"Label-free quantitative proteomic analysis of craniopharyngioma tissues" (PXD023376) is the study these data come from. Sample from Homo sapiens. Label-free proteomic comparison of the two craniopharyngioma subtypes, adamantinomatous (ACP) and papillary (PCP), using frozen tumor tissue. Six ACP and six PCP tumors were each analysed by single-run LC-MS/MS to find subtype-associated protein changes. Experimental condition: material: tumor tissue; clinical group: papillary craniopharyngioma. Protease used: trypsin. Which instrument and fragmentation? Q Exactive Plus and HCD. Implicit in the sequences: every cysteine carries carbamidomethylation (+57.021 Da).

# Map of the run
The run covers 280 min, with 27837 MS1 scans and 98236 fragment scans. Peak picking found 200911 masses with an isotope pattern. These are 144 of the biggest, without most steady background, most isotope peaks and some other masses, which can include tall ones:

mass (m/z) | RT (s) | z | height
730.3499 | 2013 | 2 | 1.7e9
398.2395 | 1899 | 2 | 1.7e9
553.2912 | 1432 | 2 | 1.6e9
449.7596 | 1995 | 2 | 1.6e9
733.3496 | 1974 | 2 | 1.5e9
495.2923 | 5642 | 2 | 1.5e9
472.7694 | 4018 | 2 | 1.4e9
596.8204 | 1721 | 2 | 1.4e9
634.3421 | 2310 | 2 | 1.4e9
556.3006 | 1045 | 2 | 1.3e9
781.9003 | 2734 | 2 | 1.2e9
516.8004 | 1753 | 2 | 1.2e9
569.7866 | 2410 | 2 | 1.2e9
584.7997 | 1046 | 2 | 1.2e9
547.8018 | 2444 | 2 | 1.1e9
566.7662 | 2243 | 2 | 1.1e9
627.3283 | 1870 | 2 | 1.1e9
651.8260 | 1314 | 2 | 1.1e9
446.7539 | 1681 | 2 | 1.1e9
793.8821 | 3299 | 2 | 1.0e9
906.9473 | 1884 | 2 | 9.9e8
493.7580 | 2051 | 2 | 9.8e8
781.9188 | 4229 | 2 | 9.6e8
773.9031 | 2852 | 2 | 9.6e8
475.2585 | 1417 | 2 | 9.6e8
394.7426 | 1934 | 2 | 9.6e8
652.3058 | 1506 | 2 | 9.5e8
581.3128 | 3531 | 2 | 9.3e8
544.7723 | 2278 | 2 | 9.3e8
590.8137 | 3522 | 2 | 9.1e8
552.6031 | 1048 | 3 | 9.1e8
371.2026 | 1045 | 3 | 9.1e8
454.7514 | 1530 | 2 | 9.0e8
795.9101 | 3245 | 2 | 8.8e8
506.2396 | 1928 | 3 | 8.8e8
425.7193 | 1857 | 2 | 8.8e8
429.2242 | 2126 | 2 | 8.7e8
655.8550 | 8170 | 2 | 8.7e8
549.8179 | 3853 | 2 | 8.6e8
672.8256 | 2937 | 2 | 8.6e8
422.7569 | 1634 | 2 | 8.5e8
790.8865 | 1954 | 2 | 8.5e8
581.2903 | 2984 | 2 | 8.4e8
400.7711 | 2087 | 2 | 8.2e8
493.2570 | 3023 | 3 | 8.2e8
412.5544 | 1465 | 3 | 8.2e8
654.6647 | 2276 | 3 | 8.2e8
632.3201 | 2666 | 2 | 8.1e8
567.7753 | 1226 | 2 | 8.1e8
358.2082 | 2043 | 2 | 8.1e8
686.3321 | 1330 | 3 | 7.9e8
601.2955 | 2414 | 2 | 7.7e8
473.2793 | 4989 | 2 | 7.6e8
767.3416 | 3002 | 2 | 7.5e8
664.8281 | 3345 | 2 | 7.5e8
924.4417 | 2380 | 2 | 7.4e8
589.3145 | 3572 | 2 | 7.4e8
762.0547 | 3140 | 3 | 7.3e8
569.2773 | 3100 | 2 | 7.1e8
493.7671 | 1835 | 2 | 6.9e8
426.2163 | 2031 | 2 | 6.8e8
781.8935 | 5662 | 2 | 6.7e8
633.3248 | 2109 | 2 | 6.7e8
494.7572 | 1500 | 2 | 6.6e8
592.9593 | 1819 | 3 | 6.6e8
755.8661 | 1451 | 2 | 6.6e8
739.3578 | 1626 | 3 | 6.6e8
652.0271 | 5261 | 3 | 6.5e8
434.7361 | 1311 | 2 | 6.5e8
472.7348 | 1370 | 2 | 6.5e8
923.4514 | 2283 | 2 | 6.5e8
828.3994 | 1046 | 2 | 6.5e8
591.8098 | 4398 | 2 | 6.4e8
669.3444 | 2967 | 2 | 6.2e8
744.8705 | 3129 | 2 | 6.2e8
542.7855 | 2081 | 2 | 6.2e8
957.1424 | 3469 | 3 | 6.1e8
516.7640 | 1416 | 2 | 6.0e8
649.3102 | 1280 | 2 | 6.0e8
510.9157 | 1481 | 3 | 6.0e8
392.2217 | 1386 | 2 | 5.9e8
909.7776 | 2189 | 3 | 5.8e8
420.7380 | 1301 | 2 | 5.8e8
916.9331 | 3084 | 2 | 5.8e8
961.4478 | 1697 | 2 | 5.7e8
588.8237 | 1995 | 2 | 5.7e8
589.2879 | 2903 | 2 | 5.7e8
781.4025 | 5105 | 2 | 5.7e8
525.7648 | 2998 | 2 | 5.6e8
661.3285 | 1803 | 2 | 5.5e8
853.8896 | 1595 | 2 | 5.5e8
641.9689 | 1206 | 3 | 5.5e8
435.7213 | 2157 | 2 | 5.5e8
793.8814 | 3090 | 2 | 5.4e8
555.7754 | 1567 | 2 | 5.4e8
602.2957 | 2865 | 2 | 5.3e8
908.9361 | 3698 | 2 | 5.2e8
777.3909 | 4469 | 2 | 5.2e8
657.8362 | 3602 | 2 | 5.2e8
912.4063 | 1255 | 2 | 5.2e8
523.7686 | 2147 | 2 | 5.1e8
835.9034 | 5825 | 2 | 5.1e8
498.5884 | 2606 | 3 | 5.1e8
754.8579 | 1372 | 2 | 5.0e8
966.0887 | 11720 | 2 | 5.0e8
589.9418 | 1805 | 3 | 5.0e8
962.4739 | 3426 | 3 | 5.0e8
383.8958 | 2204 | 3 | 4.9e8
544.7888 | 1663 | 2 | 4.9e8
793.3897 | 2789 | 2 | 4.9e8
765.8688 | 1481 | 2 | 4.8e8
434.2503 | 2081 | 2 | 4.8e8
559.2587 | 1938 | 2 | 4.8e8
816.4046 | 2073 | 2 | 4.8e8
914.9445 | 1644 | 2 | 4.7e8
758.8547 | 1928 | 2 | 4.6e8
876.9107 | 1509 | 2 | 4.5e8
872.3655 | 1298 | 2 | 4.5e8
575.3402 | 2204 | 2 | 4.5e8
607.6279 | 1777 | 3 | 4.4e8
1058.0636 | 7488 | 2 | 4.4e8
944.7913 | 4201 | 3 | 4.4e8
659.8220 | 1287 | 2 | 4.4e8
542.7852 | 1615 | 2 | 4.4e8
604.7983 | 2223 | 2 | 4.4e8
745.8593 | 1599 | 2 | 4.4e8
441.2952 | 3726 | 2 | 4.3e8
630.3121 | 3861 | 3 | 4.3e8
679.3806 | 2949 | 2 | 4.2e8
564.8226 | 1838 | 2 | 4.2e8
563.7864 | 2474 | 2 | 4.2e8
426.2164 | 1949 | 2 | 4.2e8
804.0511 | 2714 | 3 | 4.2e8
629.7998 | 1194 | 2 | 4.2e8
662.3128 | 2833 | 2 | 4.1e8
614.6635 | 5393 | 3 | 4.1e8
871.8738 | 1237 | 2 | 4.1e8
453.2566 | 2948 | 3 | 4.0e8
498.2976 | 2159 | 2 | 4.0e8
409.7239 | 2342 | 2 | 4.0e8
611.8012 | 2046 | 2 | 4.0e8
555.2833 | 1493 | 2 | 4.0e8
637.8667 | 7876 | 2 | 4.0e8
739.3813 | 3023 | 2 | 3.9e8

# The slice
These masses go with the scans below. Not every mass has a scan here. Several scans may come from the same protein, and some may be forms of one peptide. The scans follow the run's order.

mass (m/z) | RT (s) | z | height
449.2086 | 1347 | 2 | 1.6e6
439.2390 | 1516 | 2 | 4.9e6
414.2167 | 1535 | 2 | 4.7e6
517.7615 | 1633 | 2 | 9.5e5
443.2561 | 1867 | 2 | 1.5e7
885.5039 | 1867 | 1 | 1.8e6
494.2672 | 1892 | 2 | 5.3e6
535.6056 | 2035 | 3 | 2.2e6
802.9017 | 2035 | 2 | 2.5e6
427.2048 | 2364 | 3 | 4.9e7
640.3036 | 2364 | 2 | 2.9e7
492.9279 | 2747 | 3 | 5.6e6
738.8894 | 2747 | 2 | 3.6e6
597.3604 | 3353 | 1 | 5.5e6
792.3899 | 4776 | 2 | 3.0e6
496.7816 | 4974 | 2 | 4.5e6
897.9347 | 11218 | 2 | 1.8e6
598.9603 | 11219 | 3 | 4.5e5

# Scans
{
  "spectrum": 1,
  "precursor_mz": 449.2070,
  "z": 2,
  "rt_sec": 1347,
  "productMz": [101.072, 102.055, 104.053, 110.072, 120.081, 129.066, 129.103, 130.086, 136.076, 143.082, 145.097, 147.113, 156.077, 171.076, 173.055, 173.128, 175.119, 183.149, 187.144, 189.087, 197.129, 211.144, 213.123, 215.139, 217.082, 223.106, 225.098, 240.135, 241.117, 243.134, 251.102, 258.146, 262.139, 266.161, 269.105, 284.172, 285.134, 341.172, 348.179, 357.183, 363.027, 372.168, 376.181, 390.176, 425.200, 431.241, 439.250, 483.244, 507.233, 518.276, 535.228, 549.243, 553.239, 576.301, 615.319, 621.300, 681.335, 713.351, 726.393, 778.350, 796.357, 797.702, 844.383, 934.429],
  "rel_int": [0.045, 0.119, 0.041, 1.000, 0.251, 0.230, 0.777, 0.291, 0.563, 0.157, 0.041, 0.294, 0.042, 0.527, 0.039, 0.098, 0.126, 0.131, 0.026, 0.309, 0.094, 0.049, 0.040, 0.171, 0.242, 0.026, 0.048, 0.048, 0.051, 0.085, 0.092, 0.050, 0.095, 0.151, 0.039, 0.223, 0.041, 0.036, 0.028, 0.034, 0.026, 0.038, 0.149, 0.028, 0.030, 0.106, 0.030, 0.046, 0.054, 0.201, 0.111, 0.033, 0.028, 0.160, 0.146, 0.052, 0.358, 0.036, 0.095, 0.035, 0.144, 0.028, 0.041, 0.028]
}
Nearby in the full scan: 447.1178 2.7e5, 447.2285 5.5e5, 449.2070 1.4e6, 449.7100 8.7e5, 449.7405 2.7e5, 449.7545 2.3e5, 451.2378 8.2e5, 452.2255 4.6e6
Assignments: y1 +K = 147.113; y2 +H = 284.172; y3 +F = 431.241; y4 +S = 518.276; y5 +Y = 681.335; y5 2+ = 341.172; y6 +D = 796.357; b2 +TD = 217.082; y1-H2O = 129.103; y1-NH3 = 130.086; y2-H2O = 266.161; y6-H2O = 778.350; y6-NH3 2+ = 390.176; a2 = 189.087; YS-CO internal = 223.106; YS internal = 251.102; FH internal = 285.134; SFH internal = 372.168; YSFH internal = 535.228; imm H = 110.072; imm F = 120.081; imm Y = 136.076
Call: TDYSFHK
Reliability: 99%

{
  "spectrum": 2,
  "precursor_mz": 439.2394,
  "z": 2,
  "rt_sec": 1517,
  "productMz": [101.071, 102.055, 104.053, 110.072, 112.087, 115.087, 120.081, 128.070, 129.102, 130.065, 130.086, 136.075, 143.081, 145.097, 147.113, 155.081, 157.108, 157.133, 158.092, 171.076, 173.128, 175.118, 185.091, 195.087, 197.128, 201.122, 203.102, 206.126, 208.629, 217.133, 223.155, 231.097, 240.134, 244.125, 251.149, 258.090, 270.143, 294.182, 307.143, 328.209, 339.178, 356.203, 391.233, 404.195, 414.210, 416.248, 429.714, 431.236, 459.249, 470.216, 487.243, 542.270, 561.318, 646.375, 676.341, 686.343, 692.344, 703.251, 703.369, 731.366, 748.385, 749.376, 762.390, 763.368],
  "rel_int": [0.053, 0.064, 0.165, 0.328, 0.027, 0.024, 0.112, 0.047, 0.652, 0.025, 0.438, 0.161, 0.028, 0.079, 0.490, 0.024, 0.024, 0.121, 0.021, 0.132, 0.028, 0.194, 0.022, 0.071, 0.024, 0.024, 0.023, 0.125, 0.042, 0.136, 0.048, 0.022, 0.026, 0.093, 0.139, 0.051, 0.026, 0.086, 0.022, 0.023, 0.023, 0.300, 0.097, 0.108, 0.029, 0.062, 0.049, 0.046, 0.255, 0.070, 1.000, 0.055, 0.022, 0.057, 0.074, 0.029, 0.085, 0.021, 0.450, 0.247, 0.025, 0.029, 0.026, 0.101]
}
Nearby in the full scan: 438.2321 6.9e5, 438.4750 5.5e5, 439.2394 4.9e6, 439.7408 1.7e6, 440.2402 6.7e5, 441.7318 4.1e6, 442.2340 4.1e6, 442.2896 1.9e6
Assignments: y1 +K = 147.113; y2 +F = 294.182; y3 +P = 391.233; b3 +RQA = 356.203; b4 +M = 487.243; b4 2+ = 244.125; b6 +PF = 731.366; y1-H2O = 129.102; y1-NH3 = 130.086; b3-NH3 = 339.178; b4-NH3 = 470.216; a3 = 328.209; a4 = 459.249; a6 = 703.369; imm Q = 101.071; imm M = 104.053; imm R-NH3 = 112.087; imm F = 120.081
Call: RQAMPFK
Reliability: 98%

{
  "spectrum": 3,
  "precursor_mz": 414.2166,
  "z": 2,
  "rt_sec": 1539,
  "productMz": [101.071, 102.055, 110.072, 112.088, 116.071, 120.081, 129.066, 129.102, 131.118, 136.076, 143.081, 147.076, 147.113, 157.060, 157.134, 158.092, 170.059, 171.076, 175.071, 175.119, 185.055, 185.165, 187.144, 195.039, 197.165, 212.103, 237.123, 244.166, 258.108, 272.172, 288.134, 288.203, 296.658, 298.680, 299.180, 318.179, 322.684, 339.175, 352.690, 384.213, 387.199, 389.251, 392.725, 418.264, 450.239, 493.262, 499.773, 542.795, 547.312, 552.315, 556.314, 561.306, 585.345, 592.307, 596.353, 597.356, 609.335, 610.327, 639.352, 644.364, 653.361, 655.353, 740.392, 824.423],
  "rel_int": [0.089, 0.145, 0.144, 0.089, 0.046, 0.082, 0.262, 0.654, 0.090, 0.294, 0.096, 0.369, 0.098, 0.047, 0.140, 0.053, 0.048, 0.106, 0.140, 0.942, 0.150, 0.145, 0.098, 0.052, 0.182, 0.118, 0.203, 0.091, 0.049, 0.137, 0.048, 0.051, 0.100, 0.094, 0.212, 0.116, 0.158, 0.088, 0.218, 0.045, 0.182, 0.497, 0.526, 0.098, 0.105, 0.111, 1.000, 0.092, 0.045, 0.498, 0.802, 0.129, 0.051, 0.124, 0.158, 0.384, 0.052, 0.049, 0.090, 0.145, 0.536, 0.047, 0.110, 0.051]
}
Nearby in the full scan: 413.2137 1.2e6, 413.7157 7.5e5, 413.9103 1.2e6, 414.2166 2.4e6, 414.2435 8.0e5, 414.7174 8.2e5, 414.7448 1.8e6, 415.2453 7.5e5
Assignments: y1 +R = 175.119; y2 +L = 288.203; y3 +T = 389.251; y4 +Y = 552.315; y5 +T = 653.361; y6 +S = 740.392; b2 +SS = 175.071; y1-NH3 = 158.092; y5-H2O 2+ = 318.179; b2-H2O = 157.060; b3-H2O = 258.108; a2 = 147.076; imm R-NH3 = 112.088; imm Y = 136.076
Call: SSTYTLR
Reliability: 98%

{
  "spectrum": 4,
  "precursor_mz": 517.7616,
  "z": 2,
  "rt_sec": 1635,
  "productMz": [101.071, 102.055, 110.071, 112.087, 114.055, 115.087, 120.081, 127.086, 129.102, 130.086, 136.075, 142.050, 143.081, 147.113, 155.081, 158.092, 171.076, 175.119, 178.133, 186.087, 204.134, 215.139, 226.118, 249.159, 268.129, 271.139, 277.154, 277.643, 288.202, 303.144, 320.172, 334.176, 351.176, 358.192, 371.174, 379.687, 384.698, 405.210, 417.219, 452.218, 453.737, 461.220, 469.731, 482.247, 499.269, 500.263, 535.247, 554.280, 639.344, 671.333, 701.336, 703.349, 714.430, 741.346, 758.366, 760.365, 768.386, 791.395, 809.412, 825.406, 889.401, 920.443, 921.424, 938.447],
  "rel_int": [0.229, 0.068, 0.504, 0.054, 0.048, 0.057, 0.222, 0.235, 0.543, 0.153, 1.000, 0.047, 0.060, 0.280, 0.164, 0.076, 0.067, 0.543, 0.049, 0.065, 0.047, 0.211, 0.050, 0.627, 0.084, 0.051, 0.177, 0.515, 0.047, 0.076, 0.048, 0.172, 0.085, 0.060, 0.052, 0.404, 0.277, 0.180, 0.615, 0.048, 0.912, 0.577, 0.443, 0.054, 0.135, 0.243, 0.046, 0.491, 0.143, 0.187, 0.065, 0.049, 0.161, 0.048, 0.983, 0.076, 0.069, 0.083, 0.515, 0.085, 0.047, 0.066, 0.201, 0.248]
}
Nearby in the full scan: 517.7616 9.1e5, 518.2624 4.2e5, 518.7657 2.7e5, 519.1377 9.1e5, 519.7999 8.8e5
Assignments: y1 +R = 175.119; y4 +GGQ = 417.219; y5 +H = 554.280; y5 2+ = 277.643; y6 2+ +F = 351.176; y7 +G = 758.366; y7 2+ = 379.687; y8 +Y = 921.424; y8 2+ = 461.220; b2 +LY = 277.154; b3 +G = 334.176; y1-NH3 = 158.092; y7-NH3 = 741.346; y7-NH3 2+ = 371.174; a2 = 249.159; GQ internal = 186.087; imm Q = 101.071; imm H = 110.071; imm R-NH3 = 112.087; imm F = 120.081; imm Y = 136.075
Call: LYGFHGGQR
Reliability: 99%

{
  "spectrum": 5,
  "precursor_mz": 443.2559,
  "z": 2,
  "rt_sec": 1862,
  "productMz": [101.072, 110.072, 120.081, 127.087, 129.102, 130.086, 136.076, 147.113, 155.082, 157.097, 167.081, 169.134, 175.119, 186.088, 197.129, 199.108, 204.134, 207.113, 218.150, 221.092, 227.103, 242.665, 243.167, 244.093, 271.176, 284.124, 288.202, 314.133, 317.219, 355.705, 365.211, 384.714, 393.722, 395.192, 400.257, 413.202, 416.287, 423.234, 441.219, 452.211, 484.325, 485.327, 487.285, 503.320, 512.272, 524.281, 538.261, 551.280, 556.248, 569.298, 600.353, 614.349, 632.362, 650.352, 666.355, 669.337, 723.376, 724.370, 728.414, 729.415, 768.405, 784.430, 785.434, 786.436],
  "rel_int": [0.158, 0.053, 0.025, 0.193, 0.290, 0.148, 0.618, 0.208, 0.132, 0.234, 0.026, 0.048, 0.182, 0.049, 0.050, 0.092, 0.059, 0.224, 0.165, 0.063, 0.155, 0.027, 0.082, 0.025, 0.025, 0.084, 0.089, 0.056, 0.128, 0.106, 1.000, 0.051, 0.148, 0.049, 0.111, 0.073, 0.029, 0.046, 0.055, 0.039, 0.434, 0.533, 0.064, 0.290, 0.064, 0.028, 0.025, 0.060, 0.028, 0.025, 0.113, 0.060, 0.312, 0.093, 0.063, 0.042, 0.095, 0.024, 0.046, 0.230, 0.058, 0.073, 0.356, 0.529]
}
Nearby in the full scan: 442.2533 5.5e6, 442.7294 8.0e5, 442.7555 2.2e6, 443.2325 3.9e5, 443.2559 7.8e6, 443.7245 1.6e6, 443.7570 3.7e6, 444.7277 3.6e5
Assignments: y1 +K = 147.113; y2 +A = 218.150; y3 +V = 317.219; y4 +V = 416.287; y5 +S = 503.320; y6 +E = 632.362; y7 +P = 729.415; y7 2+ = 365.211; y8 +G = 786.436; y8 2+ = 393.722; b2 +VG = 157.097; b6 = 569.298; y1-NH3 = 130.086; y6-H2O = 614.349; y8-H2O 2+ = 384.714; b5-H2O = 452.211; b6-H2O = 551.280; b7-H2O = 650.352; a2 = 129.102; GP-CO internal = 127.087; GP internal = 155.082; PE-CO internal = 199.108; PE internal = 227.103; GPE internal = 284.124; PES internal = 314.133; PESV internal = 413.202; PESVV internal = 512.272
Call: VGPESVVAK
Reliability: 99%

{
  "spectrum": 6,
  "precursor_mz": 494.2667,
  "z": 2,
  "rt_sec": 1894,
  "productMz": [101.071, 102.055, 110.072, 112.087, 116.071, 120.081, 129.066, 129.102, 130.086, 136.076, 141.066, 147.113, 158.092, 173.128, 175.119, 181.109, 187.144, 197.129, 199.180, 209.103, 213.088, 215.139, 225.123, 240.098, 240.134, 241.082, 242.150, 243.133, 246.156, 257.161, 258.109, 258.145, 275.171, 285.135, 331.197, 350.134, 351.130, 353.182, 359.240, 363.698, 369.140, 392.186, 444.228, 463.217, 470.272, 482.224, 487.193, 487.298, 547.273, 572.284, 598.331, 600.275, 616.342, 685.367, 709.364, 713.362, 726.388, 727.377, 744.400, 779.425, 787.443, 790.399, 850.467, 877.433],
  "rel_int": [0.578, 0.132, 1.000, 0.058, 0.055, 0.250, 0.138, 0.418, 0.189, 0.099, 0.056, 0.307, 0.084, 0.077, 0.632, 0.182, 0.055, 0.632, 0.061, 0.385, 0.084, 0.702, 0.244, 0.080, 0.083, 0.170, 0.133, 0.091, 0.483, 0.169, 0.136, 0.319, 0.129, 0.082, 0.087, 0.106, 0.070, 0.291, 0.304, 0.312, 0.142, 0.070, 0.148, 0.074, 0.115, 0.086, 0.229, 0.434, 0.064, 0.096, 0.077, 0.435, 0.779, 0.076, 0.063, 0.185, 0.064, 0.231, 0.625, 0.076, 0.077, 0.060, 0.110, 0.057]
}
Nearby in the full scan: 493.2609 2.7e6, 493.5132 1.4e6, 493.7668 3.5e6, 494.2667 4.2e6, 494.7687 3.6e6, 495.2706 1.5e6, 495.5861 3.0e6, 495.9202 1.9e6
Assignments: y1 +K = 147.113; y2 +Q = 275.171; y6 = 779.425; y7 +A = 850.467; b2 +HA = 209.103; b4 +YD = 487.193; b5 +L = 600.275; b6 +I = 713.362; y1-H2O = 129.102; y1-NH3 = 130.086; y2-H2O = 257.161; y2-NH3 = 258.145; a2 = 181.109; a5 = 572.284; a6 = 685.367; AYD internal = 350.134; AYDL internal = 463.217; imm Q = 101.071; imm H = 110.072; imm Y = 136.076
Call: HAYDLIQK
Reliability: 95%
Looks chimeric with: ELQEQLAR/2 at m/z 493.77, with y1 = 175.119; b2 = 243.133; y2 = 246.156; y3 = 359.240; y4 = 487.298; y5 = 616.342; y6 = 744.400

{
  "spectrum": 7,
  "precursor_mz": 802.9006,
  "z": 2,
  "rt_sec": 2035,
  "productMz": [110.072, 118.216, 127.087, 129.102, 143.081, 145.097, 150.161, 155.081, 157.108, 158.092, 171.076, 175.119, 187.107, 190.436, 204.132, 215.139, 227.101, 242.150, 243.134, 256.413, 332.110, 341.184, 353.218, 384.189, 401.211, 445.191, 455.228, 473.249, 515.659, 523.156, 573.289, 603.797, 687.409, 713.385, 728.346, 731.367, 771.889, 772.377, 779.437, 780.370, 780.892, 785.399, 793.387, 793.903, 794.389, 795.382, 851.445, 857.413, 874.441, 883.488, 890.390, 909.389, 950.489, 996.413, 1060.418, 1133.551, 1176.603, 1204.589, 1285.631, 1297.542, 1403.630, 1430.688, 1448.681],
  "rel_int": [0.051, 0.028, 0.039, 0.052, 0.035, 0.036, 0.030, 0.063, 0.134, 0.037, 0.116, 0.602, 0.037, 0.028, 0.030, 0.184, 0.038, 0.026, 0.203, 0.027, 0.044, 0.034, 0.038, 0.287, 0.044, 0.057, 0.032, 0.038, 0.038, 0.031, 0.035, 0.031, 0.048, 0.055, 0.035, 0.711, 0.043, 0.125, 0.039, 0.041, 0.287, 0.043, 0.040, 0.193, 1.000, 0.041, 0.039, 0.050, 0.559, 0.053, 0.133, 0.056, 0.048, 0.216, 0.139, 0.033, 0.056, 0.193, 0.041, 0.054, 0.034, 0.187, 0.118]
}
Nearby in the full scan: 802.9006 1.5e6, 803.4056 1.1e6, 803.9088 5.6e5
Assignments: y1 +R = 175.119; y3 +PE = 401.211; y5 +TA = 573.289; y7 +GT = 731.367; y13 = 1285.631; y14 +Y = 1448.681; b8 = 874.441; b11 +GTT = 1133.551; b12 +A = 1204.589; b14 +PE = 1430.688; y1-H2O = 157.108; y1-NH3 = 158.092; y3-NH3 = 384.189; y4-NH3 = 455.228; b8-NH3 = 857.413; p-H2O 2+ = 793.903; p-NH3 2+ = 794.389; GP-CO internal = 127.087; GP internal = 155.081; LT internal = 215.139; PE internal = 227.101
Call: RYGPLTADGTTAPER
Reliability: 90%

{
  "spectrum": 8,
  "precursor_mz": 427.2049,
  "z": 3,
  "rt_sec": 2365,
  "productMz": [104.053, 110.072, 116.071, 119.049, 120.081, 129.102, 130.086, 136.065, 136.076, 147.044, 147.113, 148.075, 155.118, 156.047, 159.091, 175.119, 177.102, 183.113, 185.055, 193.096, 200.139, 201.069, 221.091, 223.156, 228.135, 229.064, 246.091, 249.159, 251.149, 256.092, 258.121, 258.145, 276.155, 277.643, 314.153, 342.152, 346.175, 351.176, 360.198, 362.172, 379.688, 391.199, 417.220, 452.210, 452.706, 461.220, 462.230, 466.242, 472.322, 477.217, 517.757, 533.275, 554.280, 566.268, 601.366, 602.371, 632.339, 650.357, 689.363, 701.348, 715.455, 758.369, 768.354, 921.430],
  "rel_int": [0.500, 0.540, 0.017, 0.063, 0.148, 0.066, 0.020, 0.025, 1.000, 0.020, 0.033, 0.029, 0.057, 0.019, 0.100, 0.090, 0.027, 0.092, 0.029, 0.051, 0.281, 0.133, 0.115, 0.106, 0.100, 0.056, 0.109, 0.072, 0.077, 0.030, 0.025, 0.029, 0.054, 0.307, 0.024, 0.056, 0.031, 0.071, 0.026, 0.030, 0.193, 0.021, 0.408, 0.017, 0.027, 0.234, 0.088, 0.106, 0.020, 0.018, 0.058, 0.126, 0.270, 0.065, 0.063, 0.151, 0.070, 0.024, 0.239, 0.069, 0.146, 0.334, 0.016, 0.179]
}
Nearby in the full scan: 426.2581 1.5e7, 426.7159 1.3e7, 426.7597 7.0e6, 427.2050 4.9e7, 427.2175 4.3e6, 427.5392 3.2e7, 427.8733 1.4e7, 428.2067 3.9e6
Relative to scan 4, the neutral mass is about 245.08 Da heavier. The peaks in common include that scan's y4, y5, y5 2+, y6 2+, y7, y7 2+, y8 and y8 2+.
Assignments: y1 +R = 175.119; y3 +GQ = 360.198; y4 +G = 417.220; y5 +H = 554.280; y5 2+ = 277.643; y6 +F = 701.348; y6 2+ = 351.176; y7 +G = 758.369; y7 2+ = 379.688; y8 +Y = 921.430; y8 2+ = 461.220; y9 2+ +L = 517.757; b2 +MN = 246.091; y8-NH3 2+ = 452.706; y10-NH3 2+ = 566.268; b2-NH3 = 229.064; b3-NH3 = 342.152; YG-CO internal = 193.096; NL-CO internal = 200.139; YG internal = 221.091; NL internal = 228.135; NLY internal = 391.199; imm M = 104.053; imm H = 110.072; imm F = 120.081; imm Y = 136.076
Call: MNLYGFHGGQR
Reliability: 99%

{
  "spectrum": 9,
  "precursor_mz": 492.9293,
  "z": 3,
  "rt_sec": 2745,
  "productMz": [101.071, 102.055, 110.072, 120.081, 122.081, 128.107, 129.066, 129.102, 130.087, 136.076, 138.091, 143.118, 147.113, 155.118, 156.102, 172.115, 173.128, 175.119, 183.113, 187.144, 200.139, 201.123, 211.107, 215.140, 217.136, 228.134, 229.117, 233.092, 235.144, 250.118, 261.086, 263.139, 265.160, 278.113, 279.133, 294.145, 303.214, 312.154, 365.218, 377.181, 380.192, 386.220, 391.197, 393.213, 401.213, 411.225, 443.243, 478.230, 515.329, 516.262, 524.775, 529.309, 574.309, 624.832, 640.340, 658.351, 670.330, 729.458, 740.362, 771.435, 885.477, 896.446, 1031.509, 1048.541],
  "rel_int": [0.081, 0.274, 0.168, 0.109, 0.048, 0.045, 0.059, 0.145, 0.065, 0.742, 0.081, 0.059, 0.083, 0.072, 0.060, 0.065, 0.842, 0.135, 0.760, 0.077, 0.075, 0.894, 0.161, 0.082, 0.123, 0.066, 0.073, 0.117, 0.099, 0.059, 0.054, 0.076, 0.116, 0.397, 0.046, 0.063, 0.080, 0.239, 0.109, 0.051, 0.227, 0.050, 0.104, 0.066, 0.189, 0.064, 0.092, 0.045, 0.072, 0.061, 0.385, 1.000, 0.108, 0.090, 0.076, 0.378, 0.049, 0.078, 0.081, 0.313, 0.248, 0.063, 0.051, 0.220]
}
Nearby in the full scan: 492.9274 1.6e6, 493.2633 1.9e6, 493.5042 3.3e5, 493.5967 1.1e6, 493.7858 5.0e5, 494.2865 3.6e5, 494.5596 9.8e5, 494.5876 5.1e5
Assignments: y1 +K = 147.113; y2 +R = 303.214; y4 +PE = 529.309; y4 2+ = 265.160; y5 +E = 658.351; y6 +L = 771.435; y6 2+ = 386.220; y7 +N = 885.477; y7 2+ = 443.243; y8 +Y = 1048.541; y8 2+ = 524.775; y9 2+ +V = 574.309; y10 2+ +T = 624.832; b2 +EV = 229.117; y1-H2O = 129.102; y1-NH3 = 130.087; y5-H2O = 640.340; y8-NH3 = 1031.509; y8-NH3 2+ = 516.262; b2-H2O = 211.107; b3-H2O = 312.154; b4-H2O = 411.225; a1 = 102.055; a2 = 201.123; NL-CO internal = 200.139; NL internal = 228.134; VY-CO internal = 235.144; YN-CO internal = 250.118; VY internal = 263.139; YN internal = 278.113; VYN internal = 377.181; YNL internal = 391.197; TVYN internal = 478.230; imm Y = 136.076
Call: EVTVYNLEPERK
Reliability: 99%

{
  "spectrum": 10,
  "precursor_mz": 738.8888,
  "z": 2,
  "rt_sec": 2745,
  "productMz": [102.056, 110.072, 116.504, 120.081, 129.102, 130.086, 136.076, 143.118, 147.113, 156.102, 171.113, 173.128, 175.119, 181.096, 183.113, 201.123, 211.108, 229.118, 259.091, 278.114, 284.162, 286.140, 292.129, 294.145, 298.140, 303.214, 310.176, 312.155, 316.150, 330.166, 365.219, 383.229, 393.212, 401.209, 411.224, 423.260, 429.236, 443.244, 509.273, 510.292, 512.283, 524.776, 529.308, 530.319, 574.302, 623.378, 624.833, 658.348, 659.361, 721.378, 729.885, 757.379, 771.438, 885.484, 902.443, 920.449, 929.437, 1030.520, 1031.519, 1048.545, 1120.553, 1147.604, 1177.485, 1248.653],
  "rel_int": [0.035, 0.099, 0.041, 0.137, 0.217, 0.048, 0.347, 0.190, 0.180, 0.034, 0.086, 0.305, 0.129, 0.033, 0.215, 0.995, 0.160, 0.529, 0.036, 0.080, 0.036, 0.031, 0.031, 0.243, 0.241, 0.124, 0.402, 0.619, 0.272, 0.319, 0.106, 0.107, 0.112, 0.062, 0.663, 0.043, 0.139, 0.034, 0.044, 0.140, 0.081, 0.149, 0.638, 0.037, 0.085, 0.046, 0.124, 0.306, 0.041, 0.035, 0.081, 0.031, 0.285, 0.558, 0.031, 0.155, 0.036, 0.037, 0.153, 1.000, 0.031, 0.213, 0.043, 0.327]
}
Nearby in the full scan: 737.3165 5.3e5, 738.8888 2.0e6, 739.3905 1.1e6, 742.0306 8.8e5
Same neutral mass as scan 9, in a different charge state and at about the same time. Shared peaks include that scan's y5, y6, y7, y7 2+, y8, y8 2+, y9 2+ and y10 2+.
Assignments: y1 +K = 147.113; y2 +R = 303.214; y4 +PE = 529.308; y5 +E = 658.348; y6 +L = 771.438; y7 +N = 885.484; y7 2+ = 443.244; y8 +Y = 1048.545; y8 2+ = 524.776; y9 +V = 1147.604; y9 2+ = 574.302; y10 +T = 1248.653; y10 2+ = 624.833; b2 +EV = 229.118; b3 +T = 330.166; b4 +V = 429.236; y1-H2O = 129.102; y1-NH3 = 130.086; y4-NH3 = 512.283; y8-H2O = 1030.520; y8-NH3 = 1031.519; b2-H2O = 211.108; b3-H2O = 312.155; b4-H2O = 411.224; a1 = 102.056; a2 = 201.123; p-H2O 2+ = 729.885; YN internal = 278.114; imm Y = 136.076
Call: EVTVYNLEPERK
Reliability: 99%

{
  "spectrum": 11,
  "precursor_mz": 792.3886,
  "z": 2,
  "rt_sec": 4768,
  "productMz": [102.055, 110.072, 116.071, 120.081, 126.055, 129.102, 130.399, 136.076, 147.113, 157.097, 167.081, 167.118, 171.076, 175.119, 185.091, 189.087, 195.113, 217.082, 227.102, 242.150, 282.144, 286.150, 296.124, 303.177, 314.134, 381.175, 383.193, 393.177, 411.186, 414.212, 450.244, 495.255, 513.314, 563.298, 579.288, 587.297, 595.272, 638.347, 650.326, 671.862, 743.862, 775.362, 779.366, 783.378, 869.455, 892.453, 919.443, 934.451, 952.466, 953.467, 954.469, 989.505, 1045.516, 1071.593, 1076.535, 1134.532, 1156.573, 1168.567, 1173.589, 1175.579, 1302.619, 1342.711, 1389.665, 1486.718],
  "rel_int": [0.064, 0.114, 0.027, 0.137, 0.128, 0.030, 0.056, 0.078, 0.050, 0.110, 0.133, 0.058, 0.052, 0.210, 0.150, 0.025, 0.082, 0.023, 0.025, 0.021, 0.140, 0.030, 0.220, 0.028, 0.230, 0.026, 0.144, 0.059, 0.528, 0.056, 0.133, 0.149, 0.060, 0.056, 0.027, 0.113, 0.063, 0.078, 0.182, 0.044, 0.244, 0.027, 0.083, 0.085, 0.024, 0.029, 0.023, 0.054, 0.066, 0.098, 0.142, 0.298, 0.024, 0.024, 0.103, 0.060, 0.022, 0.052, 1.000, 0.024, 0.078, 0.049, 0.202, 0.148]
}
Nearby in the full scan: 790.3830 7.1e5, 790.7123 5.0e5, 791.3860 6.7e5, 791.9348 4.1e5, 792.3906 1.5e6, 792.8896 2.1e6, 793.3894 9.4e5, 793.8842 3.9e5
Assignments: y1 +R = 175.119; y2 +Q = 303.177; y3 +F = 450.244; y4 +E = 579.288; y5 +A = 650.326; y6 +E = 779.366; y7 +L = 892.453; y8 +P = 989.505; y8 2+ = 495.255; y9 +S = 1076.535; y10 +P = 1173.589; y10 2+ = 587.297; y12 +SE = 1389.665; y13 +P = 1486.718; y13 2+ = 743.862; b2 +PP = 195.113; b3 +S = 282.144; b4 +E = 411.186; b6 +PS = 595.272; b9 +PLE = 934.451; b11 +AE = 1134.532; y2-NH3 = 286.150; y10-NH3 = 1156.573; b4-H2O = 393.177; a2 = 167.118; a4 = 383.193; p-H2O 2+ = 783.378; PS-CO internal = 157.097; PS-H2O internal = 167.081; PS internal = 185.091; SE-CO internal = 189.087; SE internal = 217.082; EP internal = 227.102; PSE-H2O internal = 296.124; PSE internal = 314.134; imm E = 102.055; imm F = 120.081
Call: PPSEPSPLEAEFQR
Reliability: 99%

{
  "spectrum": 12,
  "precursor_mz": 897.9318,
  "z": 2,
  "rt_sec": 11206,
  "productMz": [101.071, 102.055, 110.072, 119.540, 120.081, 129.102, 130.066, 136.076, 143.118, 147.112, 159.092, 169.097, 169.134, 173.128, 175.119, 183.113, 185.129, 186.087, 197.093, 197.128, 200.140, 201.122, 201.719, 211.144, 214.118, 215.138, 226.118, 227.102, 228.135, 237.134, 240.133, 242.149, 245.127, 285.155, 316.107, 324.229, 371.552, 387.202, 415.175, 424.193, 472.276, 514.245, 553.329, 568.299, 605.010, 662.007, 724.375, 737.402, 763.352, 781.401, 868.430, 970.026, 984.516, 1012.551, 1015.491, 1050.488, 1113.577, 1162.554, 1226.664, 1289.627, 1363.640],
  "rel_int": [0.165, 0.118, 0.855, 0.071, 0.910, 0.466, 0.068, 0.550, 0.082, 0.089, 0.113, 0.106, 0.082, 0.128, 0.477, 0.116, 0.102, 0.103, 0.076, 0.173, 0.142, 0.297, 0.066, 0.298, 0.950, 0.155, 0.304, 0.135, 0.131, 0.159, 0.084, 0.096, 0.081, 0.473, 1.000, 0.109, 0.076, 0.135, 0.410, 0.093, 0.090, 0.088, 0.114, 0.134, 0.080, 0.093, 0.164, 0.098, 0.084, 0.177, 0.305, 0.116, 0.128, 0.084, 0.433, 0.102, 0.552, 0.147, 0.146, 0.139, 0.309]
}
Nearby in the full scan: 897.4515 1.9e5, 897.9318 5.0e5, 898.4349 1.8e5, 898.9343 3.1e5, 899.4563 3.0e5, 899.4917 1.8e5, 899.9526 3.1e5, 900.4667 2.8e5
Assignments: y2 +HC = 316.107; y3 +V = 415.175; y4 +V = 514.245; y6 +PI = 724.375; y7 +G = 781.401; y8 +S = 868.430; y9 +F = 1015.491; y10 +F = 1162.554; y12 +SN = 1363.640; b2 +VN = 214.118; b3 +A = 285.155; b2-NH3 = 197.093; NA internal = 186.087; PI internal = 211.144; VH internal = 237.134; imm H = 110.072; imm F = 120.081
Call: VNAFSNFFSGPIVVHC
Reliability: 99%

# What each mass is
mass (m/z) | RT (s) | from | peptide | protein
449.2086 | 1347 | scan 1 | TDYSFHK | HLA-DPA1
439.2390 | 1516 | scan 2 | RQAMPFK | RPL14
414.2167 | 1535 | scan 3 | SSTYTLR | PTPRC (or a close relative)
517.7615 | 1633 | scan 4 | LYGFHGGQR | TNXB
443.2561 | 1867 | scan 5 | VGPESVVAK | TNXB
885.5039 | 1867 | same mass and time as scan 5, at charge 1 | VGPESVVAK | TNXB
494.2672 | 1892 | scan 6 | HAYDLIQK | VAC14
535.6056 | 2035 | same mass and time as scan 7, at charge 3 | RYGPLTADGTTAPER | TNXB
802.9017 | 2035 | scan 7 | RYGPLTADGTTAPER | TNXB
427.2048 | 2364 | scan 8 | MNLYGFHGGQR | TNXB
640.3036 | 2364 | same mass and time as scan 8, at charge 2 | MNLYGFHGGQR | TNXB
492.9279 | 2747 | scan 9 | EVTVYNLEPERK | TNXB
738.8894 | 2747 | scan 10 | EVTVYNLEPERK | TNXB
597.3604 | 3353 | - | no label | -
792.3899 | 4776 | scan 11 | PPSEPSPLEAEFQR | PTPRC
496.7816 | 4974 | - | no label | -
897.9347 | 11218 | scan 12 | VNAFSNFFSGPIVVHC | PTPRC
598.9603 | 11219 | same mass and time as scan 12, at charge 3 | VNAFSNFFSGPIVVHC | PTPRC

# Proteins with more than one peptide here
- Scans 3, 11 and 12: 3 peptides of Receptor-type tyrosine-protein phosphatase C (PTPRC, P08575). These scans cover residues 838-853, 937-950 and 1096-1102 of its 1306 residues. 1 of the peptides could also come from a close relative.
- Scans 4, 5, 7, 8, 9 and 10: 5 peptides of Tenascin-X (TNXB, P22105). These scans cover residues 1235-1249, 1338-1346, 1526-1537 and 2053-2063 of its 4244 residues.